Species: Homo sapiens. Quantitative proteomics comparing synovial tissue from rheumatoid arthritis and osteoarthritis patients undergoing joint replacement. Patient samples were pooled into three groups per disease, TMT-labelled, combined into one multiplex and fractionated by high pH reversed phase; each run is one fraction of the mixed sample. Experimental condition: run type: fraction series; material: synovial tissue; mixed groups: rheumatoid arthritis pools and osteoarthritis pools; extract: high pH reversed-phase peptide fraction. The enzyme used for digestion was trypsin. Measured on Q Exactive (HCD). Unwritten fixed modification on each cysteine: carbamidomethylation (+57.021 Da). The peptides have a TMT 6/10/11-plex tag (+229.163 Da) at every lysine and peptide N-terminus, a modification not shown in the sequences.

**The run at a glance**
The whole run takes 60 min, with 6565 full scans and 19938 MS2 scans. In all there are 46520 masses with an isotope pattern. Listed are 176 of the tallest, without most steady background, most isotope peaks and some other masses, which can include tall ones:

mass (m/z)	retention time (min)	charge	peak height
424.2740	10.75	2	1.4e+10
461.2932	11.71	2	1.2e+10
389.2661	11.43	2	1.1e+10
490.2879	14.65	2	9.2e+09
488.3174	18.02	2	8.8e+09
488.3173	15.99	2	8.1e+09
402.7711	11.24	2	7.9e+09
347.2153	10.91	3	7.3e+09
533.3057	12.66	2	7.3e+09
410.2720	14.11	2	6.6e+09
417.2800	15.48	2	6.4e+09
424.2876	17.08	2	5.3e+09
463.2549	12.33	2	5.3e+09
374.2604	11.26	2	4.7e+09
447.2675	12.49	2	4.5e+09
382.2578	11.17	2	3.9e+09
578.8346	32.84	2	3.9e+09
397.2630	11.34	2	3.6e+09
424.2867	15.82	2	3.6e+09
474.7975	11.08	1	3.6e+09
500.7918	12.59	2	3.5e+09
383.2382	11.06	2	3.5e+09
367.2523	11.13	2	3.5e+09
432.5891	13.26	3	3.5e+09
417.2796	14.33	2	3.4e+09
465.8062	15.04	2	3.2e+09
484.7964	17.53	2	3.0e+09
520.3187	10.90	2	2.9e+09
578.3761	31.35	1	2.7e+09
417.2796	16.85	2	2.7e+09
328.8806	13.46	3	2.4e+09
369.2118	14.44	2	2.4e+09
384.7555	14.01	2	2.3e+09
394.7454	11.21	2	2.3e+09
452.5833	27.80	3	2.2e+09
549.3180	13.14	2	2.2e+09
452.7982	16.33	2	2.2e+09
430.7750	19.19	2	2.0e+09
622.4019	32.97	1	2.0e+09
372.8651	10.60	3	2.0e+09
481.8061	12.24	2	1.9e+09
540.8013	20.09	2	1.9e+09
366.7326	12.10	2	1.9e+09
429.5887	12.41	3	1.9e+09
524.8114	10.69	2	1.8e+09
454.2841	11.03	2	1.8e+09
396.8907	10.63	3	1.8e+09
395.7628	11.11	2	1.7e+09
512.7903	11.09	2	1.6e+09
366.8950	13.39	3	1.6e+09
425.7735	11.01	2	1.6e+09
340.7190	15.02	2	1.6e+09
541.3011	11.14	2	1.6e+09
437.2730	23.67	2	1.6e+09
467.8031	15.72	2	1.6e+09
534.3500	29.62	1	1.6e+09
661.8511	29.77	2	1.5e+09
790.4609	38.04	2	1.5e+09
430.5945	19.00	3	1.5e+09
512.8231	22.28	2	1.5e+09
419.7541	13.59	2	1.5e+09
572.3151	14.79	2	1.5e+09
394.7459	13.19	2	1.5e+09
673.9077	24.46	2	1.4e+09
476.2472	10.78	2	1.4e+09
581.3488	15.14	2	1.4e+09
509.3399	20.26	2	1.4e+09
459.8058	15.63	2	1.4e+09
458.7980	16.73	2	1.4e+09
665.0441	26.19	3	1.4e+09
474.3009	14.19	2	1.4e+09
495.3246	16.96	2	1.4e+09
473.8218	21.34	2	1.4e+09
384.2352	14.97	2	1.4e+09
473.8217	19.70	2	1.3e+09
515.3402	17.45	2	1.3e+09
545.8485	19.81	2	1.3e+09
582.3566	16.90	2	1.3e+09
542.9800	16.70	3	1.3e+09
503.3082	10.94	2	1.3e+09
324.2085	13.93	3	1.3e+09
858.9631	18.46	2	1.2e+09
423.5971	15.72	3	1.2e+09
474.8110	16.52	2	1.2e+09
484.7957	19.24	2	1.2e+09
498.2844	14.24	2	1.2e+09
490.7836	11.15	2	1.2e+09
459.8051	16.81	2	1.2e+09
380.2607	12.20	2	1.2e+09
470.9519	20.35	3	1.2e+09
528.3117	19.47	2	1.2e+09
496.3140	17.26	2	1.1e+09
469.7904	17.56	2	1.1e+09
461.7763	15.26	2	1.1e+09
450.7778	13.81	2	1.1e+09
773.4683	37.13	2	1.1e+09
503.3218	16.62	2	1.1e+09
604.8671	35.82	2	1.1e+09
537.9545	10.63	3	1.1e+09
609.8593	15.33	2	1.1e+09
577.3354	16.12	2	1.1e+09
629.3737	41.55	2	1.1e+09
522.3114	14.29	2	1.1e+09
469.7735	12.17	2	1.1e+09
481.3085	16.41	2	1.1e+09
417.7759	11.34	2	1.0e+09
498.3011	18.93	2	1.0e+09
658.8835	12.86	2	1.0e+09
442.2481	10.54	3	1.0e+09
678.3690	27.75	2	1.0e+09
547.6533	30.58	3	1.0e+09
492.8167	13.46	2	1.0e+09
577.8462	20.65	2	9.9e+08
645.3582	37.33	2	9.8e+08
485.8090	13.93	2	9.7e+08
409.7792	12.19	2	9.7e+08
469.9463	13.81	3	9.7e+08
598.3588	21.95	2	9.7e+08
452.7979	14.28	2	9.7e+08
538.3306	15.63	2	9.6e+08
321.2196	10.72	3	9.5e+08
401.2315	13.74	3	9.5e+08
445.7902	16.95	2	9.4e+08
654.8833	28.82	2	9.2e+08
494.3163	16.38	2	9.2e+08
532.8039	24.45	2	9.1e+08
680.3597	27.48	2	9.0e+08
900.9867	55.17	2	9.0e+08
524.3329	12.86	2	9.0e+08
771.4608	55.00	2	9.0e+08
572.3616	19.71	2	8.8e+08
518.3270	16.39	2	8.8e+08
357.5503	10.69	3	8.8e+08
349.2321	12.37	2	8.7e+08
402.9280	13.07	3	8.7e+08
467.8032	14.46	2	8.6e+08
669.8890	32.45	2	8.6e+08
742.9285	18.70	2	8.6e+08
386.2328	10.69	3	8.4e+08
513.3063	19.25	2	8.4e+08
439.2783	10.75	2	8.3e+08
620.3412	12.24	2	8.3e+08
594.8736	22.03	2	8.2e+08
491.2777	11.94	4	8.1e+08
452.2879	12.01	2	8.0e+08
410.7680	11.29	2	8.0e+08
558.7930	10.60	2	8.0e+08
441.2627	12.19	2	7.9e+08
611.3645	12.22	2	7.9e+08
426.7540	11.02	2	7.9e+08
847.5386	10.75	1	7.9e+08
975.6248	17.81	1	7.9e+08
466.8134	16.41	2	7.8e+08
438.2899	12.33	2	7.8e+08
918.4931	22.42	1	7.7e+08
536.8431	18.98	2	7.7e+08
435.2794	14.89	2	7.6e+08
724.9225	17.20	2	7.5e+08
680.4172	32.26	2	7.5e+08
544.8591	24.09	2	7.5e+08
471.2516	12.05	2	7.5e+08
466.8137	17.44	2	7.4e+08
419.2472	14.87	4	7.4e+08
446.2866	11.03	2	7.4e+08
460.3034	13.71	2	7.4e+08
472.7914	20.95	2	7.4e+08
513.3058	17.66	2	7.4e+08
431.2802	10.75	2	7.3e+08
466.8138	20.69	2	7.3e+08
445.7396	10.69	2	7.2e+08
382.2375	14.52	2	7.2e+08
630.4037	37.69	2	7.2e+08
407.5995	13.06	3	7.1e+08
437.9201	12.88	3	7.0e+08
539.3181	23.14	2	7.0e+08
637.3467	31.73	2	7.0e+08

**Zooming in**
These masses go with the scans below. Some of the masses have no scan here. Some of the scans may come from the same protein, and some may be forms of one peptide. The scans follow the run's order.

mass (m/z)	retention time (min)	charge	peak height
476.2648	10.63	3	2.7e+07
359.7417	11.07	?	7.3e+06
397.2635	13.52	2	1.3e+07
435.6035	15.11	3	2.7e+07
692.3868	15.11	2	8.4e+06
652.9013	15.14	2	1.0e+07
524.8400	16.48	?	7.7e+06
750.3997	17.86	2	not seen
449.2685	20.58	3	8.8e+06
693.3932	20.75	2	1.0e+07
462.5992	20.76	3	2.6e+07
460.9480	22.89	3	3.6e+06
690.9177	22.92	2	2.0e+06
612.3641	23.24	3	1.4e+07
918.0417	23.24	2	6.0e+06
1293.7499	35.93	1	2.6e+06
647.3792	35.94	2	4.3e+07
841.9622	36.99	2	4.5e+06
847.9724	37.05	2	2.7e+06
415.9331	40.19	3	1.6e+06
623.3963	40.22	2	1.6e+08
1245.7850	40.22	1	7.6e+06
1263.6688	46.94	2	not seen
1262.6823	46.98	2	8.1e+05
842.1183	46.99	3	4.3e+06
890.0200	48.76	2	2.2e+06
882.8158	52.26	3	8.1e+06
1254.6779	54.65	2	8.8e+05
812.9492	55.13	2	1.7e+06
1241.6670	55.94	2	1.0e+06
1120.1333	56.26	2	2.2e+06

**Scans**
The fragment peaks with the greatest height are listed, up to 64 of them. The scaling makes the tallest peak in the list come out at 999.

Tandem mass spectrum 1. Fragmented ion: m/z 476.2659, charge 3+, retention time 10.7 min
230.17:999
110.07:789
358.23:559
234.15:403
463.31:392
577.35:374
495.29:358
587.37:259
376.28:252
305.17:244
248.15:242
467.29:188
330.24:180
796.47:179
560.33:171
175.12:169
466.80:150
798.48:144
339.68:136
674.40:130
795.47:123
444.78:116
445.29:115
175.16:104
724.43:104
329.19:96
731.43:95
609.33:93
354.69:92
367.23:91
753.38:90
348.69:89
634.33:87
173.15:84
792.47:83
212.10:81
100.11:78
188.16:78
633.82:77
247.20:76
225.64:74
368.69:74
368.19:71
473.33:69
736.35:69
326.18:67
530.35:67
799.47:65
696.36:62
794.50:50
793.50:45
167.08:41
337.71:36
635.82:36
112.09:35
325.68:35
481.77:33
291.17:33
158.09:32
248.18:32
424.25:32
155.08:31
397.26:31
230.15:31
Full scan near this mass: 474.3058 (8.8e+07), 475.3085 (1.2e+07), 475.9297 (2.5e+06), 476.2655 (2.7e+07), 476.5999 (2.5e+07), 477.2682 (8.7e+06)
Rank 1: QHNSGPNSK
Confidence: 0.99
Source protein: Succinate--CoA ligase [ADP/GDP-forming] subunit alpha, mitochondrial (SUCLG1, P53597)
Ion assignments: {"110.07": "Imm-H", "155.08": "int. GP", "212.10": "int. PN", "230.17": "intact tag", "248.15": "b2++", "305.17": "b3++", "329.19": "y4-NH3++", "330.24": "a1", "337.71": "y4++", "339.68": "b4-H2O++", "348.69": "b4++", "358.23": "b1", "368.19": "b5-H2O++", "368.69": "b5-NH3++", "376.28": "y1", "463.31": "y2", "467.29": "a2", "495.29": "b2", "560.33": "y3-NH3", "577.35": "y3", "609.33": "b3", "674.40": "y4", "696.36": "b4", "731.43": "y5", "736.35": "b5-NH3", "753.38": "b5"}

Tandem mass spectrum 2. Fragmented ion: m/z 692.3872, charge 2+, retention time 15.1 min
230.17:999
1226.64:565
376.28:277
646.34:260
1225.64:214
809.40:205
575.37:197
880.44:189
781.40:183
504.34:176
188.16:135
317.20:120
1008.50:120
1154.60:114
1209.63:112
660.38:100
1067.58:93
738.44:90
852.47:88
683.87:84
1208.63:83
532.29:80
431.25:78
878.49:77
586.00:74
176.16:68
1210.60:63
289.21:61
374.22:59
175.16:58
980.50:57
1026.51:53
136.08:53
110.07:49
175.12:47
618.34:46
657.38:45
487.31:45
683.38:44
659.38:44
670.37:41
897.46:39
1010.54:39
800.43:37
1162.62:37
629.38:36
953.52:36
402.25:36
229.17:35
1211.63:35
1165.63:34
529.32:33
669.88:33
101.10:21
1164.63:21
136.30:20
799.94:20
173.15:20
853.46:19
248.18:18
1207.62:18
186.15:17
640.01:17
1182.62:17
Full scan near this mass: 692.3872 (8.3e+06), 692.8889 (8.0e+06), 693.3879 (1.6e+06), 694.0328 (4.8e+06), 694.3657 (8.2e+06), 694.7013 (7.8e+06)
Rank 1: SGGTNYAQK
Confidence: 0.99
Source protein: Immunoglobulin heavy variable 1-2 (IGHV1-2, P23083)
Ion assignments: {"136.08": "Imm-Y", "230.17": "intact tag", "289.21": "a1", "317.20": "b1", "374.22": "b2", "376.28": "y1", "431.25": "b3", "487.31": "y2-NH3", "504.34": "y2", "532.29": "b4", "575.37": "y3", "618.34": "a5", "646.34": "b5", "683.38": "precursor-H2O++", "683.87": "precursor-NH3++", "738.44": "y4", "781.40": "a6", "809.40": "b6", "852.47": "y5", "880.44": "b7", "953.52": "y6", "980.50": "a8", "1008.50": "b8", "1010.54": "y7", "1067.58": "y8"}

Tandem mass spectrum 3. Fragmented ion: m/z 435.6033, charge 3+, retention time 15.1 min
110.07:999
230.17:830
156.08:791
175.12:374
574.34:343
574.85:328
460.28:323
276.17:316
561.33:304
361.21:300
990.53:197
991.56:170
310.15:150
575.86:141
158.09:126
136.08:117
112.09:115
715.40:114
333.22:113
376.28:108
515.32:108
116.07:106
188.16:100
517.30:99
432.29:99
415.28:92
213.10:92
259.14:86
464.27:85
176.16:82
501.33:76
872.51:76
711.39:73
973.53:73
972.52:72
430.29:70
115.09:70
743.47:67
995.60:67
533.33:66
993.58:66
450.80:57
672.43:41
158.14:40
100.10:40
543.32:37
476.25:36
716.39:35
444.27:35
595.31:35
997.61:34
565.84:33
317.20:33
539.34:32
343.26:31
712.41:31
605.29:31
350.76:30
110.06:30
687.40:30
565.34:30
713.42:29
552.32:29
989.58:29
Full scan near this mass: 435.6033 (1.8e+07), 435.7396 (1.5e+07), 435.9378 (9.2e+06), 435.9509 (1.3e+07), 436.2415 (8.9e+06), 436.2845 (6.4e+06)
Rank 1: LKEAETR
Confidence: 0.99
Source protein: Tropomyosin beta chain (TPM2, P07951) (or a close relative)
Ion assignments: {"112.09": "Imm-R-NH3", "158.09": "y1-NH3", "175.12": "y1", "230.17": "intact tag", "259.14": "y2-NH3", "276.17": "y2", "343.26": "b1", "350.76": "b2++", "415.28": "b3++", "450.80": "b4++", "476.25": "y4", "515.32": "b5++", "605.29": "y5"}

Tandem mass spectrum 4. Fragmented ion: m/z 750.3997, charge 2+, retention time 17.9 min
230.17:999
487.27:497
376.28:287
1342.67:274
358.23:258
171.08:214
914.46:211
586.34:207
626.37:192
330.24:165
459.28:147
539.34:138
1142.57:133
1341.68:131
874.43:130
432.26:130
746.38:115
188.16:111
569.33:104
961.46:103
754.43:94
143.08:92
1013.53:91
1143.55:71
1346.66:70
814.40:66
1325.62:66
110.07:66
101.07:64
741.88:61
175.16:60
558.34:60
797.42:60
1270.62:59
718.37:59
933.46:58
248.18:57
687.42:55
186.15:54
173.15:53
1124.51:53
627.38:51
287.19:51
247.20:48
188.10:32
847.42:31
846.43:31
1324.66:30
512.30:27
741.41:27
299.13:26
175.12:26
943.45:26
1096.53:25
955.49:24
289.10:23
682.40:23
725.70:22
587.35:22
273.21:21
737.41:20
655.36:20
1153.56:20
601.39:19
Rank 1: QEVCQSYK
Confidence: 0.99
Source protein: Annexin A6 (ANXA6, P08133)
Ion assignments: {"101.07": "Imm-Q", "230.17": "intact tag", "289.10": "int. CQ", "330.24": "a1", "358.23": "b1", "376.28": "y1", "459.28": "a2", "487.27": "b2", "539.34": "y2", "558.34": "a3", "586.34": "b3", "626.37": "y3", "718.37": "a4", "737.41": "y4-NH3", "741.88": "precursor-NH3++", "746.38": "b4", "754.43": "y4", "874.43": "b5", "914.46": "y5", "943.45": "b6-H2O", "961.46": "b6", "1013.53": "y6", "1096.53": "a7", "1124.51": "b7", "1142.57": "y7"}

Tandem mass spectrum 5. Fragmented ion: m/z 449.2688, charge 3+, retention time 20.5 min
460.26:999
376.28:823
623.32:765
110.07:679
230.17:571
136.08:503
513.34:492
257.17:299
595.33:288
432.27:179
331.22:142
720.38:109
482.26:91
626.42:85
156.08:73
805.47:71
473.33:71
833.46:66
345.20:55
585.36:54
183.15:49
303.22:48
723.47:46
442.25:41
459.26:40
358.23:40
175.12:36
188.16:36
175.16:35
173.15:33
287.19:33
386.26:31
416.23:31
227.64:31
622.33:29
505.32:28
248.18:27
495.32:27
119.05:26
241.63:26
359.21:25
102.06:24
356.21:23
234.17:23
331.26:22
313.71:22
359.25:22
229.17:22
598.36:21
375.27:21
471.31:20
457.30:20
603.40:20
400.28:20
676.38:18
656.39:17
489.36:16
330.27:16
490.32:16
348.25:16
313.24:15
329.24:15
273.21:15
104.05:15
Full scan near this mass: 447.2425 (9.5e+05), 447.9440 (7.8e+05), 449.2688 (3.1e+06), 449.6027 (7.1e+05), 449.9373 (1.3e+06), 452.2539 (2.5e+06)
Rank 1: TEYPLHK
Confidence: 0.99
Source protein: Rabankyrin-5 (ANKFY1, Q9P2R3)
Ion assignments: {"102.06": "Imm-E", "110.07": "Imm-H", "136.08": "Imm-Y", "230.17": "intact tag", "257.17": "y2++", "303.22": "a1", "313.71": "y3++", "331.22": "b1", "359.25": "y1-NH3", "376.28": "y1", "432.27": "a2", "442.25": "b2-H2O", "460.26": "b2", "495.32": "y2-H2O", "513.34": "y2", "595.33": "a3", "623.32": "b3", "626.42": "y3", "720.38": "b4", "723.47": "y4", "805.47": "a5", "833.46": "b5"}

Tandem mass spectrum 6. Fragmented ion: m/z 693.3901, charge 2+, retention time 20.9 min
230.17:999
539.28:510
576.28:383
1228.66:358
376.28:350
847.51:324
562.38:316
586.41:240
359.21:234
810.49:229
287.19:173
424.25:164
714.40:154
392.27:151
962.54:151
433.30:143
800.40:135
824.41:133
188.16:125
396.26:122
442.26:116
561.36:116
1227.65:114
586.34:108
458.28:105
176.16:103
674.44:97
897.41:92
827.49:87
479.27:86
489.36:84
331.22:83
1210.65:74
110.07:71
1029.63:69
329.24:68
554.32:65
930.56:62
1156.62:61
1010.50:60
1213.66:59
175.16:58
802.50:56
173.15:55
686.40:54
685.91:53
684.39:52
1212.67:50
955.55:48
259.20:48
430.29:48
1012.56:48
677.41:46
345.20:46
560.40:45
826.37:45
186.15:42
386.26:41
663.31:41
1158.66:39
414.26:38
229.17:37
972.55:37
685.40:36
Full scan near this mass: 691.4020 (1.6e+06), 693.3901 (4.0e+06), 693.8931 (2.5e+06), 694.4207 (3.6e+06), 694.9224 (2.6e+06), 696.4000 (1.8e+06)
Rank 1: GHCQLGQK
Confidence: 0.99
Source protein: Complement component C6 (C6, P13671)
Ion assignments: {"110.07": "Imm-H", "230.17": "intact tag", "259.20": "a1", "287.19": "b1", "376.28": "y1", "396.26": "a2", "424.25": "b2", "561.36": "y3", "674.44": "y4", "684.39": "precursor-H2O++", "802.50": "y5", "962.54": "y6", "1010.50": "b7"}

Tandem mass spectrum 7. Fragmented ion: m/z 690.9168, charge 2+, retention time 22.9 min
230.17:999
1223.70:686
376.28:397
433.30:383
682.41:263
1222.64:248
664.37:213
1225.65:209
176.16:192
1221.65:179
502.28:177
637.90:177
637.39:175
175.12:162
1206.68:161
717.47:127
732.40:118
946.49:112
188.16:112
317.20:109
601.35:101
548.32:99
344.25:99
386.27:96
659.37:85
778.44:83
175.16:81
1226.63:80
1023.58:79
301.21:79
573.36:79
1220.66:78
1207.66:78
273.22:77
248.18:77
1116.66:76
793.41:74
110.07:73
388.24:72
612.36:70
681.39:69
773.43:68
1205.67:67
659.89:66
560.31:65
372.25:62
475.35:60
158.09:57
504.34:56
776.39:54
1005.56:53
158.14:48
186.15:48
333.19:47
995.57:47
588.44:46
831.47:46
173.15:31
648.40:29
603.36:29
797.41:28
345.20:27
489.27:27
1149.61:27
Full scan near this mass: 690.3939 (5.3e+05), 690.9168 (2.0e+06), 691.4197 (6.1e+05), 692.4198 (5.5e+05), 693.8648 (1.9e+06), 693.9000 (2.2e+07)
Rank 1: RYDEIVK
Confidence: 0.99
Source protein: Elongation factor 1-alpha 2 (EEF1A2, Q05639)
Ion assignments: {"230.17": "intact tag", "376.28": "y1", "386.27": "b1", "475.35": "y2", "489.27": "y6-H2O++", "588.44": "y3", "664.37": "b3", "682.41": "precursor-NH3++", "717.47": "y4", "776.39": "b4-NH3", "793.41": "b4", "995.57": "y6", "1005.56": "b6"}

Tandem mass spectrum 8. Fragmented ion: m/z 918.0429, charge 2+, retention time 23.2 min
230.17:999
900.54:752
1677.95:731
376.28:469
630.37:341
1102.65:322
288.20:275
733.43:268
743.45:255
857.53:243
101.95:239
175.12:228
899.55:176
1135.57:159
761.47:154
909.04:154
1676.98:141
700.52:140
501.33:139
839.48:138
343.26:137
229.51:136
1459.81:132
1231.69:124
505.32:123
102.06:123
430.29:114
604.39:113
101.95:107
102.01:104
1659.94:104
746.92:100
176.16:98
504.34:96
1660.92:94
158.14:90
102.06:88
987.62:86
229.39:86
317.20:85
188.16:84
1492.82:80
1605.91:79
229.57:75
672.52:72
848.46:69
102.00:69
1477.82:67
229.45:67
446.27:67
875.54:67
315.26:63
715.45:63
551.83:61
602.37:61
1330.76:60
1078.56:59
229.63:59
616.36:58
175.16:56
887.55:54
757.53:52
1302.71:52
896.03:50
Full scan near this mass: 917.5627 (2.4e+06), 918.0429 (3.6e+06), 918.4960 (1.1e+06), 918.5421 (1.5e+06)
Rank 1: LKGTEDEVEK
Confidence: 0.99
Source protein: Tropomyosin beta chain (TPM2, P07951)
Ion assignments: {"102.06": "Imm-E", "230.17": "intact tag", "315.26": "a1", "343.26": "b1", "376.28": "y1", "505.32": "y2", "551.83": "b6++", "604.39": "y3", "616.36": "b7++", "672.52": "a2", "700.52": "b2", "733.43": "y4", "746.92": "y9++", "757.53": "b3", "848.46": "y5", "909.04": "precursor-H2O++", "987.62": "b5", "1078.56": "y7", "1102.65": "b6", "1135.57": "y8", "1231.69": "b7", "1330.76": "b8", "1459.81": "b9", "1492.82": "y9"}

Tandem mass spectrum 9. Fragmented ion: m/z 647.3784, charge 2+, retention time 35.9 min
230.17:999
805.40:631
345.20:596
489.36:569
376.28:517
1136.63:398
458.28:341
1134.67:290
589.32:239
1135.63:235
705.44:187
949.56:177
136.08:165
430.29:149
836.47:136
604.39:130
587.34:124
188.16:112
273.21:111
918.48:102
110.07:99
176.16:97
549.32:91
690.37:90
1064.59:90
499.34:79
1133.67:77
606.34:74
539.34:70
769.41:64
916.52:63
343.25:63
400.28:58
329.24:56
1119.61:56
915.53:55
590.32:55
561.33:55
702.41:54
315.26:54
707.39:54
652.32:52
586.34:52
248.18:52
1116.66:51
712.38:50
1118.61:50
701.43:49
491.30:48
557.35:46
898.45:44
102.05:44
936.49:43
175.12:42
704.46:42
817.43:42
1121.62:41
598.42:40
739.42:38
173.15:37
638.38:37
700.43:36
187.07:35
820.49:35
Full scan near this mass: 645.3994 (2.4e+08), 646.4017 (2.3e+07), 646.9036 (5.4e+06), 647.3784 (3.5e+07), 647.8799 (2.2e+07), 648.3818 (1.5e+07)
Rank 1: DLMTDLK
Confidence: 0.99
Source protein: Annexin A6 (ANXA6, P08133)
Ion assignments: {"230.17": "intact tag", "345.20": "b1", "376.28": "y1", "430.29": "a2", "458.28": "b2", "489.36": "y2", "561.33": "a3", "589.32": "b3", "604.39": "y3", "690.37": "b4", "705.44": "y4", "805.40": "b5", "836.47": "y5", "918.48": "b6", "949.56": "y6"}

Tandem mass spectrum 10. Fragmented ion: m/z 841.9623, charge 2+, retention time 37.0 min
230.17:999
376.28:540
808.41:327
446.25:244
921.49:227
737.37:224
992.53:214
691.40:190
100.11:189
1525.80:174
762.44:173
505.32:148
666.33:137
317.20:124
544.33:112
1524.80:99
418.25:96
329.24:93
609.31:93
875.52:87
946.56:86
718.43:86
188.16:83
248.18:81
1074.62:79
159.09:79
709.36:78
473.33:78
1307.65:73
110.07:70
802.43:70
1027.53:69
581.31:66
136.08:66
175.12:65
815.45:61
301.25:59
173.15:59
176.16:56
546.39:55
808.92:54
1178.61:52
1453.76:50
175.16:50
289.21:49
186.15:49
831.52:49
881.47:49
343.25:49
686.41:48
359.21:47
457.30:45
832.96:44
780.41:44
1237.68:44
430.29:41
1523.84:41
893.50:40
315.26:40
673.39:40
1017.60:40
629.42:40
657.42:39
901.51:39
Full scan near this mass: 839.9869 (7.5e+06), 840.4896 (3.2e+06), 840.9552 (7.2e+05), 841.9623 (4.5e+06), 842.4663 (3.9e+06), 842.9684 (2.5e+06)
Rank 1: SEYGAALAWEK
Confidence: 0.99
Source protein: Complement component C6 (C6, P13671)
Ion assignments: {"136.08": "Imm-Y", "159.09": "Imm-W", "230.17": "intact tag", "289.21": "a1", "317.20": "b1", "376.28": "y1", "418.25": "a2", "446.25": "b2", "505.32": "y2", "581.31": "a3", "609.31": "b3", "666.33": "b4", "673.39": "y3-H2O", "691.40": "y3", "737.37": "b5", "762.44": "y4", "780.41": "a6", "808.41": "b6", "832.96": "precursor-H2O++", "875.52": "y5", "893.50": "a7", "921.49": "b7", "946.56": "y6", "992.53": "b8", "1017.60": "y7", "1074.62": "y8", "1178.61": "b9", "1237.68": "y9", "1307.65": "b10"}

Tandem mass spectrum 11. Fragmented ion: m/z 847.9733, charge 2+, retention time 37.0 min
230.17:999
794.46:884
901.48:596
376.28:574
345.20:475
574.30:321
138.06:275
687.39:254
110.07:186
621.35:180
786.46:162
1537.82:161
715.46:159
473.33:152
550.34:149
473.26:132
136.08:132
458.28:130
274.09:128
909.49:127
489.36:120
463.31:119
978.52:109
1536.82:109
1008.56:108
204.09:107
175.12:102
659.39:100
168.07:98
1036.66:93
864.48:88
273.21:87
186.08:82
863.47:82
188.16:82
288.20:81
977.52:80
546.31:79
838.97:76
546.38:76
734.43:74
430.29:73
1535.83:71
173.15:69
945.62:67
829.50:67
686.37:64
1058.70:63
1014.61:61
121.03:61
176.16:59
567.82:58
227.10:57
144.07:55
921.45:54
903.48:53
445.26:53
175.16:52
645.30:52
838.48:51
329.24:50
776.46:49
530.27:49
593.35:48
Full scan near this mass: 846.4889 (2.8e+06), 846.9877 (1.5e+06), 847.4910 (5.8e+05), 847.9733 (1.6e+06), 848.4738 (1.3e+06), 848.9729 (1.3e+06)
Rank 1: DQTIVDPFSSK
Confidence: 0.99
Source protein: Structural maintenance of chromosomes protein 3 (SMC3, Q9UQE7)
Ion assignments: {"230.17": "intact tag", "345.20": "b1", "376.28": "y1", "445.26": "a2", "463.31": "y2", "473.26": "b2", "546.31": "a3", "550.34": "y3", "574.30": "b3", "659.39": "a4", "687.39": "b4", "776.46": "y5-H2O", "786.46": "b5", "794.46": "y5", "838.97": "precursor-H2O++", "901.48": "b6", "909.49": "y6", "1008.56": "y7"}

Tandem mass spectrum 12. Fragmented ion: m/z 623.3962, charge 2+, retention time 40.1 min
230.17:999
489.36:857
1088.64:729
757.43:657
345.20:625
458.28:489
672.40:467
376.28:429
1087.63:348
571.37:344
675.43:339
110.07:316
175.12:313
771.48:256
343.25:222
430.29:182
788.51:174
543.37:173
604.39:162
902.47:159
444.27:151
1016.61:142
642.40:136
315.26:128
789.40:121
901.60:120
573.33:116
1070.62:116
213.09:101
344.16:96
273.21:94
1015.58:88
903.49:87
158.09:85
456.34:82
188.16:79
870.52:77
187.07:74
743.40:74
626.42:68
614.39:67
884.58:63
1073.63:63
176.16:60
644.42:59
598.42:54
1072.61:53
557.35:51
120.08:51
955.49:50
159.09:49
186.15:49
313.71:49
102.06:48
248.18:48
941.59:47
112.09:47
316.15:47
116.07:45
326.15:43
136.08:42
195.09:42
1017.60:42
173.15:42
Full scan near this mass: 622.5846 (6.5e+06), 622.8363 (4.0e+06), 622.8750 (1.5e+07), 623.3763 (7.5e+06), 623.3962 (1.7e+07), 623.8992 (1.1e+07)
Rank 1: DLIADLK
Confidence: 0.99
Source protein: Annexin A6 (ANXA6, P08133)
Ion assignments: {"187.07": "int. AD", "230.17": "intact tag", "345.20": "b1", "376.28": "y1", "430.29": "a2", "458.28": "b2", "489.36": "y2", "543.37": "a3", "571.37": "b3", "604.39": "y3", "614.39": "precursor-H2O++", "642.40": "b4", "675.43": "y4", "757.43": "b5", "771.48": "y5-NH3", "788.51": "y5", "870.52": "b6", "901.60": "y6"}

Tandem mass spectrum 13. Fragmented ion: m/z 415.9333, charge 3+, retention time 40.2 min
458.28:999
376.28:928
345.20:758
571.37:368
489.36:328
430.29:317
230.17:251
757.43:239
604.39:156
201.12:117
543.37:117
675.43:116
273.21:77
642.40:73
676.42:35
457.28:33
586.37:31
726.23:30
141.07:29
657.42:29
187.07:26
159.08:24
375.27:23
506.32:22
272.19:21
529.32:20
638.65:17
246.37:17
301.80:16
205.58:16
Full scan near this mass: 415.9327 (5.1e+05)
Same neutral mass as scan 12, at another charge and at about the same time. The peaks in common include scan 12's b2, b3, b4, b5, y1, y2, y3 and y4.
Rank 1: DLIADLK
Confidence: 0.99
Source protein: Annexin A6 (ANXA6, P08133)
Ion assignments: {"159.08": "int. AD-CO", "187.07": "int. AD", "230.17": "intact tag", "345.20": "b1", "376.28": "y1", "430.29": "a2", "458.28": "b2", "489.36": "y2", "543.37": "a3", "571.37": "b3", "586.37": "y3-H2O", "604.39": "y3", "642.40": "b4", "657.42": "y4-H2O", "675.43": "y4", "757.43": "b5"}

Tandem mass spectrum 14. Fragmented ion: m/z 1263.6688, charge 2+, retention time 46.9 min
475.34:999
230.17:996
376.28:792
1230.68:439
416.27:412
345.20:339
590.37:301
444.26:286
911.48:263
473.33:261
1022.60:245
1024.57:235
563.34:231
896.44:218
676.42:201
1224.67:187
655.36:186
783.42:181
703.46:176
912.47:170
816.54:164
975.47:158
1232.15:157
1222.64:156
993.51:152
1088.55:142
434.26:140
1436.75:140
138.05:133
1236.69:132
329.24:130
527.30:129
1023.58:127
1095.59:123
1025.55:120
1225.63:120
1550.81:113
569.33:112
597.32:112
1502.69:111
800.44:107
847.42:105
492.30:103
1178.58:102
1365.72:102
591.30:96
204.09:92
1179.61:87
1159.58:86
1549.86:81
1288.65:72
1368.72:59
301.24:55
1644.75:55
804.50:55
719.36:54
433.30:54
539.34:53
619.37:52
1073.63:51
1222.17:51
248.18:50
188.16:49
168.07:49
Rank 1: DVM[+15.9949]QQQLAEYQELLDVK with an M+2 precursor
Confidence: 0.90
Source protein: Lamin-B2 (LMNB2, Q03252)
Ion assignments: {"230.17": "intact tag", "345.20": "b1", "376.28": "y1", "416.27": "a2", "444.26": "b2", "475.34": "y2", "527.30": "b3-CH4SO", "590.37": "y3", "591.30": "b3", "655.36": "b4-CH4SO", "703.46": "y4", "719.36": "b4", "816.54": "y5", "847.42": "b5", "975.47": "b6", "1073.63": "y7", "1088.55": "b7", "1095.59": "b8-CH4SO", "1159.58": "b8", "1236.69": "y8", "1288.65": "b9", "1365.72": "y9", "1436.75": "y10", "1549.86": "y11"}

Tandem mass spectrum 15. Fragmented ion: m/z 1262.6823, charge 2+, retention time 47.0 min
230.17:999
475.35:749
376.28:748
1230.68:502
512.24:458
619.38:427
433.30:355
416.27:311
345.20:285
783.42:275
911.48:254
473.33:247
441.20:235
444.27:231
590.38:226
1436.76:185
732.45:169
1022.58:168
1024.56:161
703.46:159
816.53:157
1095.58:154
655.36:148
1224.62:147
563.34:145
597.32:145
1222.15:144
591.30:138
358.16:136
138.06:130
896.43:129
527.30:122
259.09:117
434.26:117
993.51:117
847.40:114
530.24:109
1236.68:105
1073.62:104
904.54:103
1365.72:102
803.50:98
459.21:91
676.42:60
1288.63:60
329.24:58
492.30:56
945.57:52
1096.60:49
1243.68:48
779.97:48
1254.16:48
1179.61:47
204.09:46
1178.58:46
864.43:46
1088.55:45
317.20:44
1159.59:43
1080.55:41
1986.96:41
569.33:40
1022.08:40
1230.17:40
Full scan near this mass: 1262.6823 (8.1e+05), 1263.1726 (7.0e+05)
Rank 1: DVM[+15.9949]QQQLAEYQELLDVK
Confidence: 0.90
Source protein: Lamin-B2 (LMNB2, Q03252)
Ion assignments: {"230.17": "intact tag", "317.20": "a1", "345.20": "b1", "376.28": "y1", "416.27": "a2", "444.27": "b2", "475.35": "y2", "527.30": "b3-CH4SO", "590.38": "y3", "591.30": "b3", "655.36": "b4-CH4SO", "703.46": "y4", "816.53": "y5", "847.40": "b5", "945.57": "y6", "1073.62": "y7", "1088.55": "b7", "1159.59": "b8", "1236.68": "y8", "1254.16": "precursor-NH3++", "1288.63": "b9", "1365.72": "y9", "1436.76": "y10"}

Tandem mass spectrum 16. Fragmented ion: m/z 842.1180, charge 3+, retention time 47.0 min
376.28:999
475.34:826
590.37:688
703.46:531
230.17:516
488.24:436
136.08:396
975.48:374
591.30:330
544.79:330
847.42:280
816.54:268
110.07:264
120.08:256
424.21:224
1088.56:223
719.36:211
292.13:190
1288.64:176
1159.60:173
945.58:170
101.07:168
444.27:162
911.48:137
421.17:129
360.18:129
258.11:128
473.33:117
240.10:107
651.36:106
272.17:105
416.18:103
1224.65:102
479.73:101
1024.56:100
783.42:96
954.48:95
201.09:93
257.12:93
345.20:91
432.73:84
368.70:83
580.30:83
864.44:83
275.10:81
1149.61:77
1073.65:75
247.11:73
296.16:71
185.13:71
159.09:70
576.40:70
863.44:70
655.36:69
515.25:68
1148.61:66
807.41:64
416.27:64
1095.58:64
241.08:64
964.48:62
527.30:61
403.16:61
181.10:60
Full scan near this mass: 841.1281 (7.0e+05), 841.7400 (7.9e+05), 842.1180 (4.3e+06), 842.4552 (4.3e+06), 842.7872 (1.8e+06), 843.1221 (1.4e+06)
The same neutral mass as scan 15, at another charge and at about the same time. The peaks in common include scan 15's b8, b9, y1, y2, y3, y4, y5 and y6.
Rank 1: DVM[+15.9949]QQQLAEYQELLDVK
Confidence: 0.99
Source protein: Lamin-B2 (LMNB2, Q03252)
Ion assignments: {"101.07": "Imm-Q", "136.08": "Imm-Y", "185.13": "int. LA", "201.09": "int. AE", "230.17": "intact tag", "240.10": "int. QE-H2O", "257.12": "int. QQ", "258.11": "int. QE", "292.13": "int. YQ", "345.20": "b1", "376.28": "y1", "403.16": "int. EYQ-H2O", "416.27": "a2", "421.17": "int. EYQ", "444.27": "b2", "475.34": "y2", "527.30": "b3-CH4SO", "590.37": "y3", "591.30": "b3", "655.36": "b4-CH4SO", "703.46": "y4", "719.36": "b4", "783.42": "b5-CH4SO", "816.54": "y5", "847.42": "b5", "911.48": "b6-CH4SO", "945.58": "y6", "975.48": "b6", "1024.56": "b7-CH4SO", "1073.65": "y7", "1088.56": "b7", "1159.60": "b8", "1224.65": "b9-CH4SO", "1288.64": "b9"}

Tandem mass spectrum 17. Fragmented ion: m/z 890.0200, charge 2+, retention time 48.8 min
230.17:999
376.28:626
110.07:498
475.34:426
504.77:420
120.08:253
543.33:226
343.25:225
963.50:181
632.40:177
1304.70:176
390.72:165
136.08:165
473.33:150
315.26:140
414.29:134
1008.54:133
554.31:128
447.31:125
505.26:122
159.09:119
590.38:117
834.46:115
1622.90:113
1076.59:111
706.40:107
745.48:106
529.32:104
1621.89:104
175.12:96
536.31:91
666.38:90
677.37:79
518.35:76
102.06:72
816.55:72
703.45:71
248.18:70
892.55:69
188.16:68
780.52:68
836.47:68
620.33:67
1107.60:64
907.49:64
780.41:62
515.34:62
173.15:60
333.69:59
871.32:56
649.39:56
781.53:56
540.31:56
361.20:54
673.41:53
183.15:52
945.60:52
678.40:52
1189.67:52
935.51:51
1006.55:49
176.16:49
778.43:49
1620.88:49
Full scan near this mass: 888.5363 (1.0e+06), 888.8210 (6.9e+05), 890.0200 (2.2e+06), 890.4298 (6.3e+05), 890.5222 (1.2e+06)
Against scan 16, this peptide measures about 745.31 Da lighter. The peaks in common include scan 16's y1, y2, y3 and y4. Shifted by that mass: that scan's b7 to 343.25 (b1 here), b8 to 414.29 (b2 here), b9 to 543.33 (b3 here).
Rank 1: LAEYQELLDVK
Confidence: 0.99
Source protein: Lamin-B2 (LMNB2, Q03252)
Ion assignments: {"102.06": "Imm-E", "136.08": "Imm-Y", "230.17": "intact tag", "315.26": "a1", "343.25": "b1", "376.28": "y1", "414.29": "b2", "475.34": "y2", "515.34": "a3", "543.33": "b3", "590.38": "y3", "678.40": "a4", "703.45": "y4", "706.40": "b4", "834.46": "b5", "935.51": "a6", "963.50": "b6", "1076.59": "b7", "1189.67": "b8", "1304.70": "b9"}

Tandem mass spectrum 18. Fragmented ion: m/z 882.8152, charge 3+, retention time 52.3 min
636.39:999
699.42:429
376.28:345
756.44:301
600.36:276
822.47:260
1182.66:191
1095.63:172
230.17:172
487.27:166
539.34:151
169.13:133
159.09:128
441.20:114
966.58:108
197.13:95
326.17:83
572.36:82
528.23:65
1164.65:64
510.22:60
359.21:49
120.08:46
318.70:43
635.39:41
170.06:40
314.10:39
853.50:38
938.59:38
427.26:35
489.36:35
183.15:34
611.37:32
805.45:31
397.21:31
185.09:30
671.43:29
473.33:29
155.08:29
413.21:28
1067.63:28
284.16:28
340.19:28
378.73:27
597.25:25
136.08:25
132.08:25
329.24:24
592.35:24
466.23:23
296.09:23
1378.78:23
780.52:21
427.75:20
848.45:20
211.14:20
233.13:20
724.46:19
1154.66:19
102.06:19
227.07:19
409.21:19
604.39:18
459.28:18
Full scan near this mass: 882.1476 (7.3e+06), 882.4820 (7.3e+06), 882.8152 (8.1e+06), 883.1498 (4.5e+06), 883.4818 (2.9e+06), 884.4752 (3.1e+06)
Rank 1: VPANLENVGFEVQTAEDDLK
Confidence: 0.90
Source protein: Complement component C6 (C6, P13671)
Ion assignments: {"102.06": "Imm-E", "120.08": "Imm-F", "230.17": "intact tag", "329.24": "b1", "376.28": "y1", "489.36": "y2", "604.39": "y3", "611.37": "b4", "724.46": "b5", "848.45": "y5", "853.50": "b6"}
Further peaks fit a co-eluting peptide: EQIVGPLESPVEDSLWPYK (3+), giving b2 487.27, y2 539.34, b3 600.36, y3 636.39, b4 699.42, b5 756.44, y4 822.47, b7 966.58, b8 1095.63, b9 1182.66, b11 1378.78

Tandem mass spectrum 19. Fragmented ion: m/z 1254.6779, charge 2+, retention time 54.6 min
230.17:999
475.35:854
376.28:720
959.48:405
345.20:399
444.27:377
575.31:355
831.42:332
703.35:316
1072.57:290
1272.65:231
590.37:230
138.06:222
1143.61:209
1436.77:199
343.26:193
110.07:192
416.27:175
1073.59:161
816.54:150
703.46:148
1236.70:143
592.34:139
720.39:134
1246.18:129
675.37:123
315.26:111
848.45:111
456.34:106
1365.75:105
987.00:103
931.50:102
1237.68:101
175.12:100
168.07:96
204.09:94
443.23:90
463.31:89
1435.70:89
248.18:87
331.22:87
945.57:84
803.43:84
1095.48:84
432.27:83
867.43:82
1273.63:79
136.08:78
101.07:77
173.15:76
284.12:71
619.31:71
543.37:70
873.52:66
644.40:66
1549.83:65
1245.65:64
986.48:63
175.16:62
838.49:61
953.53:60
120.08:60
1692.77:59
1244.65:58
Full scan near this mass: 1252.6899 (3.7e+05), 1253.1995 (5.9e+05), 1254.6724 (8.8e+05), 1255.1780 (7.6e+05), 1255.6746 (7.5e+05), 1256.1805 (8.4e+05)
Against scan 16, the neutral mass is about 15.99 Da lighter. The peaks in common include scan 16's b1, b2, y1, y2, y3, y4, y5 and y6. Shifted by that mass: that scan's b3 to 575.31, b5 to 831.42, b6 to 959.48, b7 to 1072.57, b8 to 1143.61.
Rank 1: DVMQQQLAEYQELLDVK
Confidence: 0.99
Source protein: Lamin-B2 (LMNB2, Q03252)
Ion assignments: {"101.07": "Imm-Q", "136.08": "Imm-Y", "230.17": "intact tag", "345.20": "b1", "376.28": "y1", "416.27": "a2", "444.27": "b2", "475.35": "y2", "575.31": "b3", "590.37": "y3", "703.46": "y4", "803.43": "a5", "816.54": "y5", "831.42": "b5", "945.57": "y6", "959.48": "b6", "1072.57": "b7", "1143.61": "b8", "1236.70": "y8", "1244.65": "a9", "1245.65": "a9 isotope", "1272.65": "b9", "1365.75": "y9", "1435.70": "b10"}

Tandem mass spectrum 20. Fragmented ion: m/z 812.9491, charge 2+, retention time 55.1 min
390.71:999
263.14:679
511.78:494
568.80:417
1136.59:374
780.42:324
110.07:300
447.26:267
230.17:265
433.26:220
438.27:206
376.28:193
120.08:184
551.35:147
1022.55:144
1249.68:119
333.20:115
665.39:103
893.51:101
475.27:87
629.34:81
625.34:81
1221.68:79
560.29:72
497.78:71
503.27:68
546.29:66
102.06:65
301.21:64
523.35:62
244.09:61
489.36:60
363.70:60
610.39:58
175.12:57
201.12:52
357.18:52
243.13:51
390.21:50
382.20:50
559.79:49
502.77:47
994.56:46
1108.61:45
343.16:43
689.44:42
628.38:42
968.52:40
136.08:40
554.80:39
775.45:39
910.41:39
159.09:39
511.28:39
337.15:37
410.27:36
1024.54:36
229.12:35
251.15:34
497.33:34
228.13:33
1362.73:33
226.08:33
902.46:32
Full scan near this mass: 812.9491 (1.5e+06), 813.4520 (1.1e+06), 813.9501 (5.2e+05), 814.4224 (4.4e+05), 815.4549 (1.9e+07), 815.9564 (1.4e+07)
Rank 1: AHLNDLENIIPF
Confidence: 0.99
Source protein: Microsomal glutathione S-transferase 1 (MGST1, P10620)
Ion assignments: {"102.06": "Imm-E", "110.07": "Imm-H", "120.08": "Imm-F", "201.12": "int. DL-CO", "226.08": "int. EN-H2O", "228.13": "int. LN", "229.12": "int. DL", "230.17": "intact tag", "243.13": "int. LE", "244.09": "int. EN", "251.15": "int. HL", "263.14": "y2", "301.21": "b1", "343.16": "int. LND", "357.18": "int. LEN", "410.27": "a2", "438.27": "b2", "447.26": "b6++", "502.77": "b7-H2O++", "503.27": "b7-NH3++", "511.78": "b7++", "523.35": "a3", "551.35": "b3", "559.79": "b8-H2O++", "560.29": "b8-NH3++", "568.80": "b8++", "625.34": "b9++", "665.39": "b4", "780.42": "b5", "893.51": "b6", "994.56": "a7", "1022.55": "b7", "1136.59": "b8", "1221.68": "a9", "1249.68": "b9"}

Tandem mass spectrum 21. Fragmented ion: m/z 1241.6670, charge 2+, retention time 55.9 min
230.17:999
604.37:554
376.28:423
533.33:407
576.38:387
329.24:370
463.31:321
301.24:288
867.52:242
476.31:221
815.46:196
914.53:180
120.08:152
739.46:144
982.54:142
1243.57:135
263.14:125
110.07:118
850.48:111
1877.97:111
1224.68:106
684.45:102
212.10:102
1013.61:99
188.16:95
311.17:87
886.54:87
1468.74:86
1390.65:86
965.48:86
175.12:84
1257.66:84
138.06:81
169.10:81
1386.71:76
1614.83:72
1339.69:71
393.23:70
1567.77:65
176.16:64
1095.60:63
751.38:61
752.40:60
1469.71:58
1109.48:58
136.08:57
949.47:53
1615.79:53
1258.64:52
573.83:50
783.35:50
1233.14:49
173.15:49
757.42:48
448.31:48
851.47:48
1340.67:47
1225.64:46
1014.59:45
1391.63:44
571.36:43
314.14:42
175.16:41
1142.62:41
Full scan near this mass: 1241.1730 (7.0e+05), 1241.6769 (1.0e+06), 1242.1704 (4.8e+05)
Rank 1: VFGAPNVVEDEIDQYLSK with an M+1 precursor
Confidence: 0.99
Source protein: Nuclear protein localization protein 4 homolog (NPLOC4, Q8TAT6)
Ion assignments: {"120.08": "Imm-F", "136.08": "Imm-Y", "169.10": "int. AP", "212.10": "int. PN", "230.17": "intact tag", "301.24": "a1", "311.17": "int. PNV", "329.24": "b1", "376.28": "y1", "448.31": "a2", "463.31": "y2", "476.31": "b2", "533.33": "b3", "604.37": "b4", "739.46": "y4", "815.46": "b6", "867.52": "y5", "914.53": "b7", "982.54": "y6", "1013.61": "b8", "1224.68": "y8", "1257.66": "b10", "1339.69": "y9", "1386.71": "b11", "1468.74": "y10", "1614.83": "b13", "1877.97": "y14"}

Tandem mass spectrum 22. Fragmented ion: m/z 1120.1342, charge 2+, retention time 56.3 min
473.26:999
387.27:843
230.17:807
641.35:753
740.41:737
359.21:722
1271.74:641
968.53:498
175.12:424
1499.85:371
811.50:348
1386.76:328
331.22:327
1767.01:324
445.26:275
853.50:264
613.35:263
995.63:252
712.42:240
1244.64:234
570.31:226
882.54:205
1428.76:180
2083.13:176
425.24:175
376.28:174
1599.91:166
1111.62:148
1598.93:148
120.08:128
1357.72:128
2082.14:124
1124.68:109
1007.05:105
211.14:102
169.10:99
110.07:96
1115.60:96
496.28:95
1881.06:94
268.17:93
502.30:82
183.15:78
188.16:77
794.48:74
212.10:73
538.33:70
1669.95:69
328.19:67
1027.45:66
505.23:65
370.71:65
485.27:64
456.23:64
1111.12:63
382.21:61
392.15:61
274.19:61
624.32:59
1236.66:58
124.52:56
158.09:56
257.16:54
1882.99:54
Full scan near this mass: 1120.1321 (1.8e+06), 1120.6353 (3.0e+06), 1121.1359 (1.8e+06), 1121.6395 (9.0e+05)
Rank 1: ENPAVIDFELAPIVDLVR
Confidence: 0.99
Source protein: Complement component C6 (C6, P13671)
Ion assignments: {"120.08": "Imm-F", "158.09": "y1-NH3", "169.10": "int. PA", "175.12": "y1", "183.15": "int. PI-CO", "211.14": "int. PI", "212.10": "int. NP", "230.17": "intact tag", "257.16": "y2-NH3", "268.17": "int. PAV", "274.19": "y2", "328.19": "int. VID", "331.22": "a1", "359.21": "b1", "382.21": "int. NPAV", "387.27": "y3", "392.15": "int. DFE", "425.24": "int. PIVD", "445.26": "a2", "456.23": "b2-NH3", "473.26": "b2", "485.27": "y4-NH3", "496.28": "int. PAVID", "502.30": "y4", "505.23": "int. IDFE", "538.33": "int. PIVDL", "570.31": "b3", "613.35": "a4", "624.32": "b4-NH3", "641.35": "b4", "712.42": "a5", "740.41": "b5", "794.48": "y7-NH3", "811.50": "y7", "853.50": "b6", "882.54": "y8", "968.53": "b7", "995.63": "y9", "1111.12": "precursor-H2O++", "1111.62": "precursor-NH3++", "1115.60": "b8", "1124.68": "y10", "1244.64": "b9", "1271.74": "y11", "1357.72": "b10", "1386.76": "y12", "1428.76": "b11", "1499.85": "y13", "1598.93": "y14", "1669.95": "y15", "1767.01": "y16", "1881.06": "y17"}

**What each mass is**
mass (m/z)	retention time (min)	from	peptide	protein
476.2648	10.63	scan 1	QHNSGPNSK	SUCLG1
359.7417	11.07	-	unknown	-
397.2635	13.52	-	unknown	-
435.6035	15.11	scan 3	LKEAETR	TPM2 (or a close relative)
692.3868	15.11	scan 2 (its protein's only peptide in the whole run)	SGGTNYAQK	IGHV1-2 (rests on one peptide)
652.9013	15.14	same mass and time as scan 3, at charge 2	LKEAETR	TPM2 (or a close relative)
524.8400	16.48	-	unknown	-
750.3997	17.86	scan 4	QEVCQSYK	ANXA6
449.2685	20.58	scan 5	TEYPLHK	ANKFY1
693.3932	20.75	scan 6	GHCQLGQK	C6
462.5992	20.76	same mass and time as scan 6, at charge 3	GHCQLGQK	C6
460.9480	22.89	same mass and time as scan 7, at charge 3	RYDEIVK	EEF1A2
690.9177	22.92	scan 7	RYDEIVK	EEF1A2
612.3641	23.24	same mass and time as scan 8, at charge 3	LKGTEDEVEK	TPM2
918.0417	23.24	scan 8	LKGTEDEVEK	TPM2
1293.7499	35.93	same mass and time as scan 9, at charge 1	DLMTDLK	ANXA6
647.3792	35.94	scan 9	DLMTDLK	ANXA6
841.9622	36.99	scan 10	SEYGAALAWEK	C6
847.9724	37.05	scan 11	DQTIVDPFSSK	SMC3
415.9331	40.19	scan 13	DLIADLK	ANXA6
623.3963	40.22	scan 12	DLIADLK	ANXA6
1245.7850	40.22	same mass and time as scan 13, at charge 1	DLIADLK	ANXA6
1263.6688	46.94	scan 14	DVM[+15.9949]QQQLAEYQELLDVK with an M+2 precursor	LMNB2
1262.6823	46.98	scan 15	DVM[+15.9949]QQQLAEYQELLDVK	LMNB2
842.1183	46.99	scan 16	DVM[+15.9949]QQQLAEYQELLDVK	LMNB2
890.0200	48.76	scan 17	LAEYQELLDVK	LMNB2
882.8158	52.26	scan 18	VPANLENVGFEVQTAEDDLK	C6
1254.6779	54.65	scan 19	DVMQQQLAEYQELLDVK	LMNB2
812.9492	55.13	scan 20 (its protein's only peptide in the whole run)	AHLNDLENIIPF	MGST1 (rests on one peptide)
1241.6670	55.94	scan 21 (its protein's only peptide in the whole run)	VFGAPNVVEDEIDQYLSK with an M+1 precursor	NPLOC4 (rests on one peptide)
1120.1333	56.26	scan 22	ENPAVIDFELAPIVDLVR	C6

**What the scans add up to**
- Scans 3 and 8: 2 peptides of Tropomyosin beta chain (TPM2, P07951). These scans cover residues 50-59 and 232-238 of its 284 residues. 1 of the peptides could also come from a close relative.
- Scans 4, 9, 12 and 13: 3 peptides of Annexin A6 (ANXA6, P08133). These scans cover residues 56-63, 69-75 and 412-418 of its 673 residues.
- Scans 6, 10, 18 and 22: 4 peptides of Complement component C6 (C6, P13671). These scans cover residues 232-251, 449-459, 478-495 and 771-778 of its 934 residues.
- Scans 14, 15, 16, 17 and 19: 2 peptides of Lamin-B2 (LMNB2, Q03252). These scans cover residues 365-381 of its 620 residues.